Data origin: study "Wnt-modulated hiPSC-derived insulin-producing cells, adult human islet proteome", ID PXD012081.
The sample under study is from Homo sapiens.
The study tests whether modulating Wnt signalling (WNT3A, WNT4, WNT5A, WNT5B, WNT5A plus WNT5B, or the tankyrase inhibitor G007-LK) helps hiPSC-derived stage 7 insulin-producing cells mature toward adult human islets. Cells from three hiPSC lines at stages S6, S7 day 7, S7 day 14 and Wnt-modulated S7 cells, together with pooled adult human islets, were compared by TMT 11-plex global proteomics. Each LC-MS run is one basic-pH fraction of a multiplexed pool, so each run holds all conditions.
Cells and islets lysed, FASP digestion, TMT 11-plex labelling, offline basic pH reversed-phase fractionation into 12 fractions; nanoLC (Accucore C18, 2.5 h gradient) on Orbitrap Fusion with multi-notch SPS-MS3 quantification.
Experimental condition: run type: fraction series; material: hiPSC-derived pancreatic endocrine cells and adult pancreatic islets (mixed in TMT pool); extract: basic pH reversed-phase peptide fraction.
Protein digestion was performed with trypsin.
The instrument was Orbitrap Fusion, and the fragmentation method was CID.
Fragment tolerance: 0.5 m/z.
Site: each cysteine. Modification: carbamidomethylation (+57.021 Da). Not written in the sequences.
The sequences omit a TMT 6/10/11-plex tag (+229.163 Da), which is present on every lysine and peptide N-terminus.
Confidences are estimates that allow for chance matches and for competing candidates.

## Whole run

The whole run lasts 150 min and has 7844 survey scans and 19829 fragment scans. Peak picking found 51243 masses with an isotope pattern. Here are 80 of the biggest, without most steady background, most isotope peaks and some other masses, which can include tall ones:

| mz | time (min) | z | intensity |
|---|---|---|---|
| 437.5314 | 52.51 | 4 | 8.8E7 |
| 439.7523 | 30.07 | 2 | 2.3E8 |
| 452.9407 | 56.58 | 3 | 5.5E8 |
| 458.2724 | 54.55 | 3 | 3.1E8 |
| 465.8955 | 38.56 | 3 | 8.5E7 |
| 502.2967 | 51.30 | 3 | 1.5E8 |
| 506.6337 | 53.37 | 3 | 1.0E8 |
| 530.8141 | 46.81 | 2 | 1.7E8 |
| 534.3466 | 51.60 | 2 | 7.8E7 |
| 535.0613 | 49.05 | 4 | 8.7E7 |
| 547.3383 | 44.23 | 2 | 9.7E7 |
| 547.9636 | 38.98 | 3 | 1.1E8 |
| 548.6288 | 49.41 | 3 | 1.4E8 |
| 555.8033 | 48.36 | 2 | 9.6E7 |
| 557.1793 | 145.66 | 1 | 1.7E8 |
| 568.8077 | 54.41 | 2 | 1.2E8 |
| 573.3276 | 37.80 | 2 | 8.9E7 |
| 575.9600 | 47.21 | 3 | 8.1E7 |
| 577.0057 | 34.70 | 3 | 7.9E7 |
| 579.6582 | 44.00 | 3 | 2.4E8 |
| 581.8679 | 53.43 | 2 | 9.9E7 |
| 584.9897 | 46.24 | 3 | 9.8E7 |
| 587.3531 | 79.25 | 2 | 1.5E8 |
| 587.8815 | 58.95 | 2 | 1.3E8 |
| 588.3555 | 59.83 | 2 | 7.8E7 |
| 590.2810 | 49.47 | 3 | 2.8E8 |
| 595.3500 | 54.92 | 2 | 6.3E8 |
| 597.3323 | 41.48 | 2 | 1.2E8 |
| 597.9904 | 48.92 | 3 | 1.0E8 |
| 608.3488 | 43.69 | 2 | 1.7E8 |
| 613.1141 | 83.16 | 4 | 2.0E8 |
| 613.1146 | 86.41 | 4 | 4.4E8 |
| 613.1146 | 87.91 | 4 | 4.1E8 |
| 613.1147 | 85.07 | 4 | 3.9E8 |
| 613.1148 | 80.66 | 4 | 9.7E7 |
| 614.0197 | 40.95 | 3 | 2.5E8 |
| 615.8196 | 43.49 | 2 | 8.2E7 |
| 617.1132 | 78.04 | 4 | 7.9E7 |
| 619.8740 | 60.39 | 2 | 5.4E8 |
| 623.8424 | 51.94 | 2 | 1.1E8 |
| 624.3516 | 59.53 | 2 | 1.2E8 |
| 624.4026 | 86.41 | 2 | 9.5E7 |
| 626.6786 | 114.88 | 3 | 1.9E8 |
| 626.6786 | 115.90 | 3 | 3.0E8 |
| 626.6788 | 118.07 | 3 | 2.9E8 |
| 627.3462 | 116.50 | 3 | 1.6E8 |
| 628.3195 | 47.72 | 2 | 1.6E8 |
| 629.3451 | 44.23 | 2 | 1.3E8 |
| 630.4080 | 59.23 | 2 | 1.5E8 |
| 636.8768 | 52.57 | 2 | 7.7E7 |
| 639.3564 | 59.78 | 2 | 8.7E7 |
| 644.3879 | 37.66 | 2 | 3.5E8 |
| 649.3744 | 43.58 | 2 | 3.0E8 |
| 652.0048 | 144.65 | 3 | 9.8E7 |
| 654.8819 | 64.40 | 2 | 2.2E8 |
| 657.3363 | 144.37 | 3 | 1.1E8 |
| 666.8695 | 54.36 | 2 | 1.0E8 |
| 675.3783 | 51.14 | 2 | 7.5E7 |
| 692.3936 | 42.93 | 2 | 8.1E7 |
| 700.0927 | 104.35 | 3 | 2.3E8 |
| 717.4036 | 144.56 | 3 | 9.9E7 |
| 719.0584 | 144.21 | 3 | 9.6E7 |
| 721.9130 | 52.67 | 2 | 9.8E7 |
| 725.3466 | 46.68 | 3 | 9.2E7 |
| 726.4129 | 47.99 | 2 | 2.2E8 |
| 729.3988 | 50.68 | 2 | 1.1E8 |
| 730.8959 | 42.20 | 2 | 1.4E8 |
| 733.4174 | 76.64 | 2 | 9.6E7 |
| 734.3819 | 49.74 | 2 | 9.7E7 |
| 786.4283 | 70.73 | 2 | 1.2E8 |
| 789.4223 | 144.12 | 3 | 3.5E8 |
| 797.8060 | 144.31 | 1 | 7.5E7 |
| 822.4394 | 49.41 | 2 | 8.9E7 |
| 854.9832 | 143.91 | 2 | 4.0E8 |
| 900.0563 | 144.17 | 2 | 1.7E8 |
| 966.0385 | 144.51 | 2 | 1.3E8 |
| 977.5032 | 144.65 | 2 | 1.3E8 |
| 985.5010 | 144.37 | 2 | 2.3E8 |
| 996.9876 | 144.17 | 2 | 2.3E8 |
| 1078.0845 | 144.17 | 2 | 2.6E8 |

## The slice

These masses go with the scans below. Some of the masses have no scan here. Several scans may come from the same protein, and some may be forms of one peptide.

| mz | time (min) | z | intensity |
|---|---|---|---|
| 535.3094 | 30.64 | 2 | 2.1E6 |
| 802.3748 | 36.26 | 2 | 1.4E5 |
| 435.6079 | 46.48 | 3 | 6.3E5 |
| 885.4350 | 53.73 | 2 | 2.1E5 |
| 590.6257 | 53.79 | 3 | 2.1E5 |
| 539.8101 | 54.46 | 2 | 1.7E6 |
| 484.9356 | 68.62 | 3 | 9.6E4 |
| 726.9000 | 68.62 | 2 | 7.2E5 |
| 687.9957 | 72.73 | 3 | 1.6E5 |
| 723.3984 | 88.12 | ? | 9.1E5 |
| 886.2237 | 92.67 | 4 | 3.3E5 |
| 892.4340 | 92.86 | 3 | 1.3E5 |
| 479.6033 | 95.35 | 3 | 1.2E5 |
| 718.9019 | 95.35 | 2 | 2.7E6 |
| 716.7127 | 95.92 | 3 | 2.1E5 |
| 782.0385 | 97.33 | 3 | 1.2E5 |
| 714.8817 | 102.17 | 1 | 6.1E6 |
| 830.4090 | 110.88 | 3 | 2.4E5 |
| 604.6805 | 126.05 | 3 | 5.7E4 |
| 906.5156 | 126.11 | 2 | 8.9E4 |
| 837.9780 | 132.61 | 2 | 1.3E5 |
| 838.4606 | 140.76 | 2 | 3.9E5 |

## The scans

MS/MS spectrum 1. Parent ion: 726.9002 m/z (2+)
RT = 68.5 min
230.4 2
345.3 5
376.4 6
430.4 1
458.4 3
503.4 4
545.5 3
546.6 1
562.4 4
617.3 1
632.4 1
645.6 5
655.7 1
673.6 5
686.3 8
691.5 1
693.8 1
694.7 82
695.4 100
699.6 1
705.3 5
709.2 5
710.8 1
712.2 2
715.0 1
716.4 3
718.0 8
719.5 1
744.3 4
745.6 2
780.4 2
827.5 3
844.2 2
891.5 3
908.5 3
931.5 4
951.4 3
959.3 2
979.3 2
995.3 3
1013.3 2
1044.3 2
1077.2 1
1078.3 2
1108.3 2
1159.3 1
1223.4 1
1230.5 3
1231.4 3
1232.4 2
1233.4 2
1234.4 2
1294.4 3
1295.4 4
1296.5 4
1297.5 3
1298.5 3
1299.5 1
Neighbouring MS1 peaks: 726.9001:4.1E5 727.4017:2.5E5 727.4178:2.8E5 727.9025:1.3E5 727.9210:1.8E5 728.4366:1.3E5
Matched peaks:
- 345.3: b1
- 376.4: y1
- 458.4: b2
- 562.4: y2
- 673.6: b4
- 718.0: prec-H2O++
- 744.3: b5
- 780.4: y4
- 908.5: y5
Interpretation: DLSQAM[+15.9949]WK
Assignment confidence: highly likely, 90%
Protein: Unconventional myosin-Ib (MYO1B, O43795)

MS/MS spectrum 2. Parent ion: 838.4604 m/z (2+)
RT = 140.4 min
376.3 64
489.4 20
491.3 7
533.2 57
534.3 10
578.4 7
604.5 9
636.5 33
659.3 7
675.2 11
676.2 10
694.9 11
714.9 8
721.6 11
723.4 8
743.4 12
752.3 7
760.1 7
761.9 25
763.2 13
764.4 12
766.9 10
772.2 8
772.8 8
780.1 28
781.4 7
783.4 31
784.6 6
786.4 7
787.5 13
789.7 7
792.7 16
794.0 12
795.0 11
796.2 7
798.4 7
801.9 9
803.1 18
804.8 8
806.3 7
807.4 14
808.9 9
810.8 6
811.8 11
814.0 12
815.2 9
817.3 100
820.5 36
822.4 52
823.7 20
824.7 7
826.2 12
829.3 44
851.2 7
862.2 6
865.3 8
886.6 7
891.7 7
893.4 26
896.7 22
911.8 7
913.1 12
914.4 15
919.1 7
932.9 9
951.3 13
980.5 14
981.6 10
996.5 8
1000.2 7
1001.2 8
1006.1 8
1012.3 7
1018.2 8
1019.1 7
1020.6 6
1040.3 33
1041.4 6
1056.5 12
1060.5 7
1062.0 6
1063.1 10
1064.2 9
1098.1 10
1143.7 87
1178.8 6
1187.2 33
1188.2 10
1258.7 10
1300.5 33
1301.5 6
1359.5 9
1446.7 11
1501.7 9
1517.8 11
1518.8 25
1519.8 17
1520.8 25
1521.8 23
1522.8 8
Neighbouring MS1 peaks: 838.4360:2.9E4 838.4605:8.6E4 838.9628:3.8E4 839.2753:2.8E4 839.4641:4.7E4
Matched peaks:
- 376.3: y1
- 489.4: y2
- 533.2: b3
- 534.3: b3 iso1
- 636.5: y3
- 752.3: a5
- 780.1: b5
- 783.4: y4
- 829.3: prec-H2O++
- 893.4: b6
- 896.7: y5
- 1040.3: b7
- 1041.4: b7 iso1
- 1056.5: y6
- 1143.7: y7
- 1258.7: y8
- 1300.5: b9
- 1301.5: b9 iso1
- 1359.5: y9
Interpretation: STDSCLFFIK
Assignment confidence: almost certain, 99%
Protein: Oxysterol-binding protein-related protein 1 (OSBPL1A, Q9BXW6)

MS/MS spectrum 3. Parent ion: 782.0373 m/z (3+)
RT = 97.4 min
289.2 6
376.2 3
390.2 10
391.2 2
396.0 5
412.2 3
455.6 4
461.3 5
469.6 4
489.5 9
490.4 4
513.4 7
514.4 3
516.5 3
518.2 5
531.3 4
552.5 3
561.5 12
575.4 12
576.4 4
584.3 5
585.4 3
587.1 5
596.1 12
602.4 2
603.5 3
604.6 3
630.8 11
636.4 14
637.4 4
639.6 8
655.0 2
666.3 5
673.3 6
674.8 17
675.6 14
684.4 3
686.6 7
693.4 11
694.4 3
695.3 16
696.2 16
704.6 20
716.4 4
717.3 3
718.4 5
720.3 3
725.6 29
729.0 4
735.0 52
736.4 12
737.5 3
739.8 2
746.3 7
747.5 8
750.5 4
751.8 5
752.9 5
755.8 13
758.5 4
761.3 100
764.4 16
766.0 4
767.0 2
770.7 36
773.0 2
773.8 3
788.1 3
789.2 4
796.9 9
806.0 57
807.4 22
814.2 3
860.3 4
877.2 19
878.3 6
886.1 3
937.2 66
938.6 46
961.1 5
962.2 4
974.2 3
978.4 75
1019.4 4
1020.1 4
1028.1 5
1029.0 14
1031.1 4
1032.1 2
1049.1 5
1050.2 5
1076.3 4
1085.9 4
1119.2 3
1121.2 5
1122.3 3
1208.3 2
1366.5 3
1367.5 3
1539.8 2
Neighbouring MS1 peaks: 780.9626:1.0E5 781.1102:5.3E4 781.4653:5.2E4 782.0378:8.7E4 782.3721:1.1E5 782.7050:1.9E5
Matched peaks:
- 289.2: y2
- 390.2: y3
- 391.2: y3 iso1
- 489.5: y9++ or b2
- 561.5: b8++
- 575.4: y5
- 576.4: y5 iso1
- 636.4: b3
- 637.4: b3 iso1
- 639.6: b10-H2O++ or b10-NH3++
- 674.8: b11-H2O++
- 693.4: b4
- 694.4: b4 iso1
- 695.3: y14-H2O++
- 704.6: y14++
- 761.3: b13-H2O++
- 877.2: y8
- 878.3: y8 iso1
- 937.2: b6
- 978.4: y9
- 1029.0: b18++
- 1366.5: b11
- 1367.5: b11 iso1
Interpretation: QMFGPFPSSSATAACNATNR
Assignment confidence: almost certain, 99%
Protein: Activating signal cointegrator 1 complex subunit 3 (ASCC3, Q8N3C0)

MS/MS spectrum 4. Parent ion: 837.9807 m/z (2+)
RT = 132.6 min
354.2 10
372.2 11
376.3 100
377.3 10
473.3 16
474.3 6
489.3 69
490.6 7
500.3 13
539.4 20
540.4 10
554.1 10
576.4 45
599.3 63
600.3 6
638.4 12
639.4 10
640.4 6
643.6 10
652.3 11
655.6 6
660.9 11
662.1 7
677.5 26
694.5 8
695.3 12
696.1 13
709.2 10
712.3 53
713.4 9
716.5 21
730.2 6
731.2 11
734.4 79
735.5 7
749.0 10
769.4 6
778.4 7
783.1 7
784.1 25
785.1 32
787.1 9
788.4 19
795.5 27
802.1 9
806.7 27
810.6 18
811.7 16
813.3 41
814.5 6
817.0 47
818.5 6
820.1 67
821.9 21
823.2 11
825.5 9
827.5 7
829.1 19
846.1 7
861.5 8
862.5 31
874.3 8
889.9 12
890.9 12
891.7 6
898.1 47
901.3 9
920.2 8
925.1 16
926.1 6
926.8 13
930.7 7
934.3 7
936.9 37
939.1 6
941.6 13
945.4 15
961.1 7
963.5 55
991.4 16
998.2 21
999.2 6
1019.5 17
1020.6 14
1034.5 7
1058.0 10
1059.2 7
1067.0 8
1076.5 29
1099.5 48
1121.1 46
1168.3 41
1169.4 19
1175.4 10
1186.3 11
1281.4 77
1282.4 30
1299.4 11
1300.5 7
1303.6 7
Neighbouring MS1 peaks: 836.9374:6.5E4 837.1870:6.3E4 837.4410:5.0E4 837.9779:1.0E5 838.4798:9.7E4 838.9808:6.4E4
Matched peaks: no ion series assigned
Interpretation: unassigned

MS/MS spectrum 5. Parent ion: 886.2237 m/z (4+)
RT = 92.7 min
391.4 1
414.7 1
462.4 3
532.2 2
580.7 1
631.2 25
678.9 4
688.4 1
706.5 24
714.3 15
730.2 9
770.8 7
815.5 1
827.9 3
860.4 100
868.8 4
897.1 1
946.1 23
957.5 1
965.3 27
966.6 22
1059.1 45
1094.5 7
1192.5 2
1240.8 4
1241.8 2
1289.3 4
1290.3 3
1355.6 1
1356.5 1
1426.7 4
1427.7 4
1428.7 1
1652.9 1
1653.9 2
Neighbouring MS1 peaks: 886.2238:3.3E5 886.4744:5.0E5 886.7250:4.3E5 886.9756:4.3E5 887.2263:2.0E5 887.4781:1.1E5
Matched peaks:
- 532.2: y2
- 631.2: y16+++
- 706.5: y18+++
- 714.3: b13++
- 730.2: y4
- 770.8: y12++
- 868.8: y14++
- 965.3: b8
- 1059.1: y18++
- 1192.5: y21++
- 1240.8: y22++
- 1289.3: y23++
- 1426.7: b13
- 1427.7: b13 iso1
Interpretation: YGGSVGSQPPPVAPEPGPVPSSPSQEPPTKR
Assignment confidence: highly likely, 90%
Protein: UBX domain-containing protein 1 (UBXN1, Q04323)

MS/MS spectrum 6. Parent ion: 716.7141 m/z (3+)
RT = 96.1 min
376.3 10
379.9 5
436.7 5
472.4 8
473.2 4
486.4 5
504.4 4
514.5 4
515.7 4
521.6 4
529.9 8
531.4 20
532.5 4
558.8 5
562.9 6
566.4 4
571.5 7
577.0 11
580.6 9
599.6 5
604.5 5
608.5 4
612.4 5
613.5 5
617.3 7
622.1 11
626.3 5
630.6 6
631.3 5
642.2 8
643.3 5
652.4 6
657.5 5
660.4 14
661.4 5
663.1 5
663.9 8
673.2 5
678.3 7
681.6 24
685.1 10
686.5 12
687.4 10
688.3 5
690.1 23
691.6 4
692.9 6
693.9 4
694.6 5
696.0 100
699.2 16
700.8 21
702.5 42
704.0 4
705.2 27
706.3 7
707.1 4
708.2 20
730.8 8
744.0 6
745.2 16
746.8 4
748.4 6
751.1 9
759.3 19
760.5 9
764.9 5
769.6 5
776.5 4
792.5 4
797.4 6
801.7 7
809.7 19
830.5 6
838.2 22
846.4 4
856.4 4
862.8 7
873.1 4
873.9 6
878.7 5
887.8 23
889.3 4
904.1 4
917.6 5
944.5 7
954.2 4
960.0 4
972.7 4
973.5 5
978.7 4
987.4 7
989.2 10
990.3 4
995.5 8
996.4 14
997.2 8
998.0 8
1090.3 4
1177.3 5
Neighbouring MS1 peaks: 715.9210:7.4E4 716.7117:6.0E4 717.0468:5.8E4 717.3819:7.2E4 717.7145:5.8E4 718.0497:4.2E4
Matched peaks:
- 529.9: b7++
- 531.4: y5
- 532.5: y5 iso1
- 580.6: b8++ or y11-H2O++
- 660.4: y6
- 661.4: y6 iso1
- 686.5: b10-H2O++
- 696.0: y13++
- 745.2: b11++
- 759.3: y7
- 809.7: b12++
- 838.2: b13++
- 887.8: b14++
Interpretation: WRGENVSTTEVEGVLSR
Assignment confidence: almost certain, 99%
Protein: Long-chain fatty acid transport protein 1 (SLC27A1, Q6PCB7)

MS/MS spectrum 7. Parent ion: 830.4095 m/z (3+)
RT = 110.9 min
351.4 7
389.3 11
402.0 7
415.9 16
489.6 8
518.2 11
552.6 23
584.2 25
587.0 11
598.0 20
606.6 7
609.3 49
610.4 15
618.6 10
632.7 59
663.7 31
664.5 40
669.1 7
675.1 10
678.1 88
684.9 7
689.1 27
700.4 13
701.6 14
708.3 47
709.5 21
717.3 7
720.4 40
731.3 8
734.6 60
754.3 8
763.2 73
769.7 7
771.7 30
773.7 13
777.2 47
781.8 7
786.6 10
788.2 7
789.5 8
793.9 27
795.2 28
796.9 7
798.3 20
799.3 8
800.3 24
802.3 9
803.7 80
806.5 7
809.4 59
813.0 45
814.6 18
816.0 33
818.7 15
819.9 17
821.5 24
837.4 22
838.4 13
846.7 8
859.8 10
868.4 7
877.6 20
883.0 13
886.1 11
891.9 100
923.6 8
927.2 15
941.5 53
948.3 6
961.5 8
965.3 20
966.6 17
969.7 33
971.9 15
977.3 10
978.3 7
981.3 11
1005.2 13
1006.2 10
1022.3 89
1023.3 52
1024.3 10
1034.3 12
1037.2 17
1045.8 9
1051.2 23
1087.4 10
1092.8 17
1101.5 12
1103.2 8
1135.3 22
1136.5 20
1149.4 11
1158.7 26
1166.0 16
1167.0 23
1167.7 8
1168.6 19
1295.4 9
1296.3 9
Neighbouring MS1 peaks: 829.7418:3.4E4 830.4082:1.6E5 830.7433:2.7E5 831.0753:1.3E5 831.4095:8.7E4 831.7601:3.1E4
Matched peaks:
- 351.4: b4++
- 389.3: y3
- 415.9: b5++
- 598.0: b8++
- 609.3: y5
- 610.4: y5 iso1
- 678.1: b9++
- 708.3: y6
- 709.5: y6 iso1
- 734.6: b10++
- 763.2: b11++
- 837.4: y7
- 838.4: y7 iso1
- 891.9: b13++
- 965.3: y8
- 969.7: b15++
- 977.3: b6
- 978.3: b6 iso1
- 1022.3: y9
- 1023.3: y9 iso1
- 1051.2: b16++
- 1101.5: b17++
- 1295.4: y11
- 1296.3: y11 iso1
Interpretation: RVSEEFGCCLGQEVGYTIR
Assignment confidence: almost certain, 99%
Protein: ATP-dependent RNA helicase DHX8 (DHX8, Q14562)

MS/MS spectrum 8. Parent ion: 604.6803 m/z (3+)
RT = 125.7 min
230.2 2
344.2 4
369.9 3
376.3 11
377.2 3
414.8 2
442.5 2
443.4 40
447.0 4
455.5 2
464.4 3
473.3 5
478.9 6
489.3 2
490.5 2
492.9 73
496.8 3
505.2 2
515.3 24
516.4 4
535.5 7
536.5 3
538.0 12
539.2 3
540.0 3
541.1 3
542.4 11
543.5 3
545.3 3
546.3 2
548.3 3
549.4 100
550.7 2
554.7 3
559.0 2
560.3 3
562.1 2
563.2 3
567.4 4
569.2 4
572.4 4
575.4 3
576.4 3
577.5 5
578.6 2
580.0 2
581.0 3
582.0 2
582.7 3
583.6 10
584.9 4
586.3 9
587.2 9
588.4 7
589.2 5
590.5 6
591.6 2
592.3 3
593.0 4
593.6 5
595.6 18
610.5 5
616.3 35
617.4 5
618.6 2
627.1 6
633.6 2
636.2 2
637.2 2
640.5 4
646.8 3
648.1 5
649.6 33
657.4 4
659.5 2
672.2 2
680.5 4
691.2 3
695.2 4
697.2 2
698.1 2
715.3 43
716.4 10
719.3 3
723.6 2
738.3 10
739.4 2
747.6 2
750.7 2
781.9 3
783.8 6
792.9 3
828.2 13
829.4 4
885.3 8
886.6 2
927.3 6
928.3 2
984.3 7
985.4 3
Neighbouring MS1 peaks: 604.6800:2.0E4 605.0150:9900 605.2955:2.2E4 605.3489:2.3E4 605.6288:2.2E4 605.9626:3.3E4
Matched peaks:
- 443.4: b6++
- 492.9: b7++
- 515.3: y4
- 516.4: y4 iso1
- 538.0: y9++
- 542.4: b3
- 543.5: b3 iso1
- 549.4: b8++
- 616.3: y5
- 617.4: y5 iso1
- 649.6: b10++
- 715.3: y6
- 716.4: y6 iso1
- 738.3: b5
- 739.4: b5 iso1
- 828.2: y7
- 829.4: y7 iso1
- 885.3: b6
- 927.3: y8
- 928.3: y8 iso1
Interpretation: AQLPVM[+15.9949]VIVTPQDR
Assignment confidence: almost certain, 99%
Protein: Nucleolar protein 6 (NOL6, Q9H6R4)

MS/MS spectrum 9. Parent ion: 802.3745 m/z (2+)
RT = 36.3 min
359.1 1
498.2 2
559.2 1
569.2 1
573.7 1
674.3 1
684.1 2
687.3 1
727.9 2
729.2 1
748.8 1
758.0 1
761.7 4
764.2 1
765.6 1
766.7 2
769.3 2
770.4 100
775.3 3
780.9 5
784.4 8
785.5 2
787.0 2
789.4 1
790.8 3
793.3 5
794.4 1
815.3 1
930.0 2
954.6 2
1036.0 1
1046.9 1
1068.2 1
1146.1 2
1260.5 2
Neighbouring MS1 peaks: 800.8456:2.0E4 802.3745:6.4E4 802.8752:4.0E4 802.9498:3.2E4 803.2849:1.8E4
Matched peaks:
- 784.4: b6-NH3
- 785.5: b6-NH3 iso1
- 793.3: prec-H2O++
Interpretation: ELSQGGCM[+15.9949]SSFR
Assignment confidence: highly likely, 90%
Protein: Transmembrane protein 209 (TMEM209, Q96SK2)

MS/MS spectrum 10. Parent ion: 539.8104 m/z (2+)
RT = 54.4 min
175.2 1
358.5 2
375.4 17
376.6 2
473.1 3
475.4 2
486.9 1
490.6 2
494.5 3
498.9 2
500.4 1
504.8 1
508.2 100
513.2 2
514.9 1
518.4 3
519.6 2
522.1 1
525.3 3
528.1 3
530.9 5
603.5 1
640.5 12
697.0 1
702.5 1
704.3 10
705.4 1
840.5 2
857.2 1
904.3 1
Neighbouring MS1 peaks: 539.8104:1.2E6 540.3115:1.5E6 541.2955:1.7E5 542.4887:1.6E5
Matched peaks:
- 358.5: y3-NH3
- 375.4: y3
- 376.6: y3 iso1
- 530.9: prec-H2O++
- 704.3: b4
- 705.4: b4 iso1
Interpretation: M[+15.9949]VLDSLR
Assignment confidence: almost certain, 99%
Protein: Solute carrier family 35 member F6 (SLC35F6, Q8N357)

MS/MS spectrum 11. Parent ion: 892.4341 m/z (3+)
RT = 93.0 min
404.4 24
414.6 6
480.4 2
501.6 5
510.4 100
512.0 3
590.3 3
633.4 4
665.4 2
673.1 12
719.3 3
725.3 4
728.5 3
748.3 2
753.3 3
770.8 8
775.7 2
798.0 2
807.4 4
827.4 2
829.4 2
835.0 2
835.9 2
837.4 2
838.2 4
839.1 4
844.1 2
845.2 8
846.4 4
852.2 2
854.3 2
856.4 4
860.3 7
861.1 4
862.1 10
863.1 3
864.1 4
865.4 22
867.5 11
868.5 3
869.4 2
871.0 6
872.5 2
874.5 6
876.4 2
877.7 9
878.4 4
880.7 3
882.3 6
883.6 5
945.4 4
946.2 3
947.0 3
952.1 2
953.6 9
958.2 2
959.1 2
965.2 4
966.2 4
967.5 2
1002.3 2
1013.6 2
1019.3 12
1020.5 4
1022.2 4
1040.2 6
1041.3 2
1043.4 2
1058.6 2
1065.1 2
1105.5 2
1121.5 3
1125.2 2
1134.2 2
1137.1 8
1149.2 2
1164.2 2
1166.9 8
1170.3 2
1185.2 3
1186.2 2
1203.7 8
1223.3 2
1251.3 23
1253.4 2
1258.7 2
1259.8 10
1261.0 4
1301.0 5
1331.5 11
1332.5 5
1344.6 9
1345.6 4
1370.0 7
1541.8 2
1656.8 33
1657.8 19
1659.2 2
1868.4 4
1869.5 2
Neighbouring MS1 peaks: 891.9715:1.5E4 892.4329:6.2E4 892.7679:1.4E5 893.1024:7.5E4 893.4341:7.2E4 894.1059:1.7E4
Matched peaks:
- 404.4: y4++
- 510.4: y6++
- 590.3: b3
- 673.1: y9++
- 753.3: b4
- 807.4: y4
- 862.1: y12++
- 877.7: b13++
- 882.3: b5
- 953.6: b6 or y14-NH3++
- 1019.3: y6
- 1020.5: y6 iso1
- 1040.2: b7
- 1041.3: b7 iso1
- 1166.9: y17++
- 1203.7: b8
- 1251.3: b17++
- 1331.5: b9
- 1332.5: b9 iso1
- 1344.6: y9
- 1345.6: y9 iso1
- 1656.8: b12
- 1657.8: b12 iso1
Interpretation: ISCYEASYQPLDPDKCDR
Assignment confidence: almost certain, 99%
Protein: 6-phosphofructo-2-kinase/fructose-2,6-bisphosphatase 3 (PFKFB3, Q16875)

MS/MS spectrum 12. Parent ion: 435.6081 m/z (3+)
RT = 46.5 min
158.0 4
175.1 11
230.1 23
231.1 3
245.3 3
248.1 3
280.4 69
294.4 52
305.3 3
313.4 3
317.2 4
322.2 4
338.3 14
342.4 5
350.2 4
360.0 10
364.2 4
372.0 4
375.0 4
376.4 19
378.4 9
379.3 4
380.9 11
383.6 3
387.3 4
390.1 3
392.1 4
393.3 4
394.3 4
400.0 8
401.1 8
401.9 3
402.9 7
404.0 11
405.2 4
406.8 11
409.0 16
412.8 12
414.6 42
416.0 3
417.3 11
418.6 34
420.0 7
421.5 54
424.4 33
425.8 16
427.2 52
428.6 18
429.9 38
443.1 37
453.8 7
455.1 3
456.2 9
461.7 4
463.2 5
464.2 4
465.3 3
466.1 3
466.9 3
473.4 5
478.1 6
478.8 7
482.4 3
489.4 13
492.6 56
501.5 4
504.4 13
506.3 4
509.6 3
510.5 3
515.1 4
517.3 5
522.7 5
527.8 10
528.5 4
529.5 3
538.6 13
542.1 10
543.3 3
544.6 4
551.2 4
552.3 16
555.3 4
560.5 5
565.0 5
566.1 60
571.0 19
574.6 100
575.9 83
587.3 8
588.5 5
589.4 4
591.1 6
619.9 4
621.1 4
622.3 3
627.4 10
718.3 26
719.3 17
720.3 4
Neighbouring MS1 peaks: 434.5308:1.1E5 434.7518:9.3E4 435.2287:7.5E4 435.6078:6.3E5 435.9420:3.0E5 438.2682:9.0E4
Matched peaks:
- 175.1: y1
- 294.4: b1++
- 322.2: y2
- 360.0: y6++
- 378.4: b3++
- 421.5: y3
- 429.9: prec-H2O+++
- 443.1: b4++
- 492.6: b5++
- 566.1: b6++
- 587.3: b1
- 718.3: y6
Interpretation: KPAEVFR
Assignment confidence: highly likely, 90%
Protein: Protein Jade-3 (JADE3, Q92613)

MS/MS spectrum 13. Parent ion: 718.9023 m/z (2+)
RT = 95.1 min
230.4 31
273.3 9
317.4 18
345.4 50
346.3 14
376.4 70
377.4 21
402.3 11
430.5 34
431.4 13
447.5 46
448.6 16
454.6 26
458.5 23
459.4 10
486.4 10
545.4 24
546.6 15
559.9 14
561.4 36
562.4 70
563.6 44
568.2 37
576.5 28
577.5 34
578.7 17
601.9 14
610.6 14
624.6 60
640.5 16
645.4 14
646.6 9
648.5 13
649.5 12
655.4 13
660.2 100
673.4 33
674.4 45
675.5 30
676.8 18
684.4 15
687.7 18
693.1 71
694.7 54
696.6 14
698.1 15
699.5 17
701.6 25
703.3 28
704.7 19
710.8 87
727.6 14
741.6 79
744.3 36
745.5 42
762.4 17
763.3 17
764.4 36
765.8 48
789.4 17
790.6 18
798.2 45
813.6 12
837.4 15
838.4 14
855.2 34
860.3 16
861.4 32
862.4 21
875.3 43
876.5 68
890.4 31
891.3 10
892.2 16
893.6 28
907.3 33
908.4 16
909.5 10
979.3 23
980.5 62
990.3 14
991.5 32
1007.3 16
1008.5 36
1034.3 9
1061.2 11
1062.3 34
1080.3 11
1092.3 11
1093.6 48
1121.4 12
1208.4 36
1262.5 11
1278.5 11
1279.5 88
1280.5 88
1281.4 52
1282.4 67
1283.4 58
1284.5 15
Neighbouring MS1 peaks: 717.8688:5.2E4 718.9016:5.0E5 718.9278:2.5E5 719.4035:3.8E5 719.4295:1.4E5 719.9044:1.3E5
Compared with scan 1, this peptide measures about 16.00 Da lighter. Recurring here: scan 1's b1, b2, b4, b5, y1 and y2. Shifted by that mass: that scan's y4 to 764.4.
Matched peaks:
- 317.4: a1
- 345.4: b1
- 376.4: y1
- 377.4: y1 iso1
- 430.5: a2
- 458.5: b2
- 459.4: b2 iso1
- 545.4: b3
- 562.4: y2
- 655.4: b4-H2O
- 673.4: b4
- 744.3: b5
- 764.4: y4
Interpretation: DLSQAMWK
Assignment confidence: almost certain, 99%
Protein: Unconventional myosin-Ib (MYO1B, O43795)

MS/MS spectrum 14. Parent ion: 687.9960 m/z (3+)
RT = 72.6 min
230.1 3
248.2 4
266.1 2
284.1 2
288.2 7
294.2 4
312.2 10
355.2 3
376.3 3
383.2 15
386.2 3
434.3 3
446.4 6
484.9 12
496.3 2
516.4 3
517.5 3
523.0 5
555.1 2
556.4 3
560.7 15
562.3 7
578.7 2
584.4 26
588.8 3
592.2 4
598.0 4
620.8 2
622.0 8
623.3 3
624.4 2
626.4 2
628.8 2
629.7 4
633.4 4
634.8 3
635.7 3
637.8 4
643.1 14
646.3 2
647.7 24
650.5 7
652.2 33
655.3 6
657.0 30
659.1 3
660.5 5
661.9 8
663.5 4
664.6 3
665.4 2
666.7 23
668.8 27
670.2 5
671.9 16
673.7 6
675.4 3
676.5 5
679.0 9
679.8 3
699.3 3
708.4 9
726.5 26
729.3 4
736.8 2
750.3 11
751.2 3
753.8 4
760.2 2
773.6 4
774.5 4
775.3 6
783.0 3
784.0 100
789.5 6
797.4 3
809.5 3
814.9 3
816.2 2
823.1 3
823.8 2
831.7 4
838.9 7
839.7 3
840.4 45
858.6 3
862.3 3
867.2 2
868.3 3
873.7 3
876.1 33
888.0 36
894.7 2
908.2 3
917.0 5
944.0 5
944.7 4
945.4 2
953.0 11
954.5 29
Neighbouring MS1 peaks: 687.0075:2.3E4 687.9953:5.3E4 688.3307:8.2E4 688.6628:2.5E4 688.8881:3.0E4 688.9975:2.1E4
Matched peaks: no ion series assigned
Interpretation: not identified

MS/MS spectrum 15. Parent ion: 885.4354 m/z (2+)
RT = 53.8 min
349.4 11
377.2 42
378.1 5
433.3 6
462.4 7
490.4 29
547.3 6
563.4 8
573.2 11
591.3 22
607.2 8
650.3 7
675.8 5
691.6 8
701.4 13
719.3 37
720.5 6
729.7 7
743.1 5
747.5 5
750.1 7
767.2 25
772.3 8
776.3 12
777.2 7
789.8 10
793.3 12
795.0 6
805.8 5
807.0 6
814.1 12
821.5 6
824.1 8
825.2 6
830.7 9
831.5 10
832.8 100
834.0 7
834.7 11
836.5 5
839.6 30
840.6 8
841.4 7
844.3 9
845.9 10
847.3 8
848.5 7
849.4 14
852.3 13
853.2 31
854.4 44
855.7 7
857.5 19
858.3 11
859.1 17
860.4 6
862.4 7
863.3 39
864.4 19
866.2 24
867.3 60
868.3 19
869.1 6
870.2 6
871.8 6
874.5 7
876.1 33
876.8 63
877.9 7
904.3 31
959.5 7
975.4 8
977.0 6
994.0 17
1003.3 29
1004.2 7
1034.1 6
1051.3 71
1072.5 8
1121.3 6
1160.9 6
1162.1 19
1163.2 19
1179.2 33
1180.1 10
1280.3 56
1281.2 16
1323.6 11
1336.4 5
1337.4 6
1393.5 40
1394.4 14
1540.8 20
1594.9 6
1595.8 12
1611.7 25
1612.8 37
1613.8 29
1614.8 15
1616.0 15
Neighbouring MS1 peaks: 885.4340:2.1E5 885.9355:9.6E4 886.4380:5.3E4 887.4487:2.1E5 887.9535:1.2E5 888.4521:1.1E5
Matched peaks:
- 377.2: b1
- 378.1: b1 iso1
- 462.4: a2
- 490.4: b2
- 563.4: a3
- 573.2: b3-H2O
- 591.3: b3
- 607.2: y5
- 701.4: b4-H2O
- 719.3: b4
- 750.1: y6-NH3
- 767.2: y6
- 776.3: b5
- 777.2: b5 iso1
- 866.2: y7
- 876.1: prec-H2O++
- 904.3: b6
- 975.4: a7
- 1003.3: b7
- 1004.2: b7 iso1
- 1051.3: y9
- 1163.2: b8
- 1179.2: y10
- 1180.1: y10 iso1
- 1280.3: y11
- 1281.2: y11 iso1
- 1323.6: b9
- 1393.5: y12
- 1394.4: y12 iso1
- 1595.8: b12
Interpretation: FLTQGQVCCNGTR
Assignment confidence: almost certain, 99%
Protein: 4-trimethylaminobutyraldehyde dehydrogenase (ALDH9A1, P49189)

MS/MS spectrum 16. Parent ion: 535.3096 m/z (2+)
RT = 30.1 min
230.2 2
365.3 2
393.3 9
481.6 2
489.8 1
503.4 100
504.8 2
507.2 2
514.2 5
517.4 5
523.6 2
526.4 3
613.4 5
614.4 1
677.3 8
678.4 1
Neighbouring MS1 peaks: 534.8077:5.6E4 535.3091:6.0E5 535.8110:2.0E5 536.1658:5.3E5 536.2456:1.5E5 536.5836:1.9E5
Matched peaks:
- 393.3: y3
- 514.2: b3
- 526.4: prec-H2O++
- 613.4: y5
- 614.4: y5 iso1
- 677.3: b4
- 678.4: b4 iso1
Interpretation: RAGYAFR
Assignment confidence: highly likely, 90%
Protein: Unconventional myosin-Ib (MYO1B, O43795)

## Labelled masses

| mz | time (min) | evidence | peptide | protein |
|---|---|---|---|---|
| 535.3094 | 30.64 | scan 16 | RAGYAFR | MYO1B |
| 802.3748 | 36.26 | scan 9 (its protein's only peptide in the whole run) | ELSQGGCM[+15.9949]SSFR | TMEM209 (rests on one peptide) |
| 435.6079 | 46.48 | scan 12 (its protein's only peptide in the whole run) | KPAEVFR | JADE3 (rests on one peptide) |
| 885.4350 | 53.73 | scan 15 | FLTQGQVCCNGTR | ALDH9A1 |
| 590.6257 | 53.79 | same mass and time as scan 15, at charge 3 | FLTQGQVCCNGTR | ALDH9A1 |
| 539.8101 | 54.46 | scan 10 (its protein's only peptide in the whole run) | M[+15.9949]VLDSLR | SLC35F6 (rests on one peptide) |
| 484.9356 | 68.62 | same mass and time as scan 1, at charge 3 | DLSQAM[+15.9949]WK | MYO1B |
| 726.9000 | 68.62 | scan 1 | DLSQAM[+15.9949]WK | MYO1B |
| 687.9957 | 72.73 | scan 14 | unassigned | - |
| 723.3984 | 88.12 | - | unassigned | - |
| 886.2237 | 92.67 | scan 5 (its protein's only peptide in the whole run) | YGGSVGSQPPPVAPEPGPVPSSPSQEPPTKR | UBXN1 (rests on one peptide) |
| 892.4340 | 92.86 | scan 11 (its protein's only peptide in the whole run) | ISCYEASYQPLDPDKCDR | PFKFB3 (rests on one peptide) |
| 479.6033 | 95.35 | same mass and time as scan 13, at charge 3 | DLSQAMWK | MYO1B |
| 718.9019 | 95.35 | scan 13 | DLSQAMWK | MYO1B |
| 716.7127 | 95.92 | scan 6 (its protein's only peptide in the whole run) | WRGENVSTTEVEGVLSR | SLC27A1 (rests on one peptide) |
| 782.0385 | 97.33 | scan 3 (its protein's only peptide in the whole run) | QMFGPFPSSSATAACNATNR | ASCC3 (rests on one peptide) |
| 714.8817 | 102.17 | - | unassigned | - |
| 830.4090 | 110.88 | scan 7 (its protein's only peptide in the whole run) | RVSEEFGCCLGQEVGYTIR | DHX8 (rests on one peptide) |
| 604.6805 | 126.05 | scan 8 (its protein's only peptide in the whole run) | AQLPVM[+15.9949]VIVTPQDR | NOL6 (rests on one peptide) |
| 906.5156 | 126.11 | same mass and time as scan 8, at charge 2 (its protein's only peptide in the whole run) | AQLPVM[+15.9949]VIVTPQDR | NOL6 (rests on one peptide) |
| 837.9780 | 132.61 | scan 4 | unassigned | - |
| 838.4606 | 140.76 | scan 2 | STDSCLFFIK | OSBPL1A |

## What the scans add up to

- Scans 1, 13 and 16: 2 peptides of Unconventional myosin-Ib (MYO1B, O43795). These scans cover residues 537-544 and 629-635 of its 1136 residues.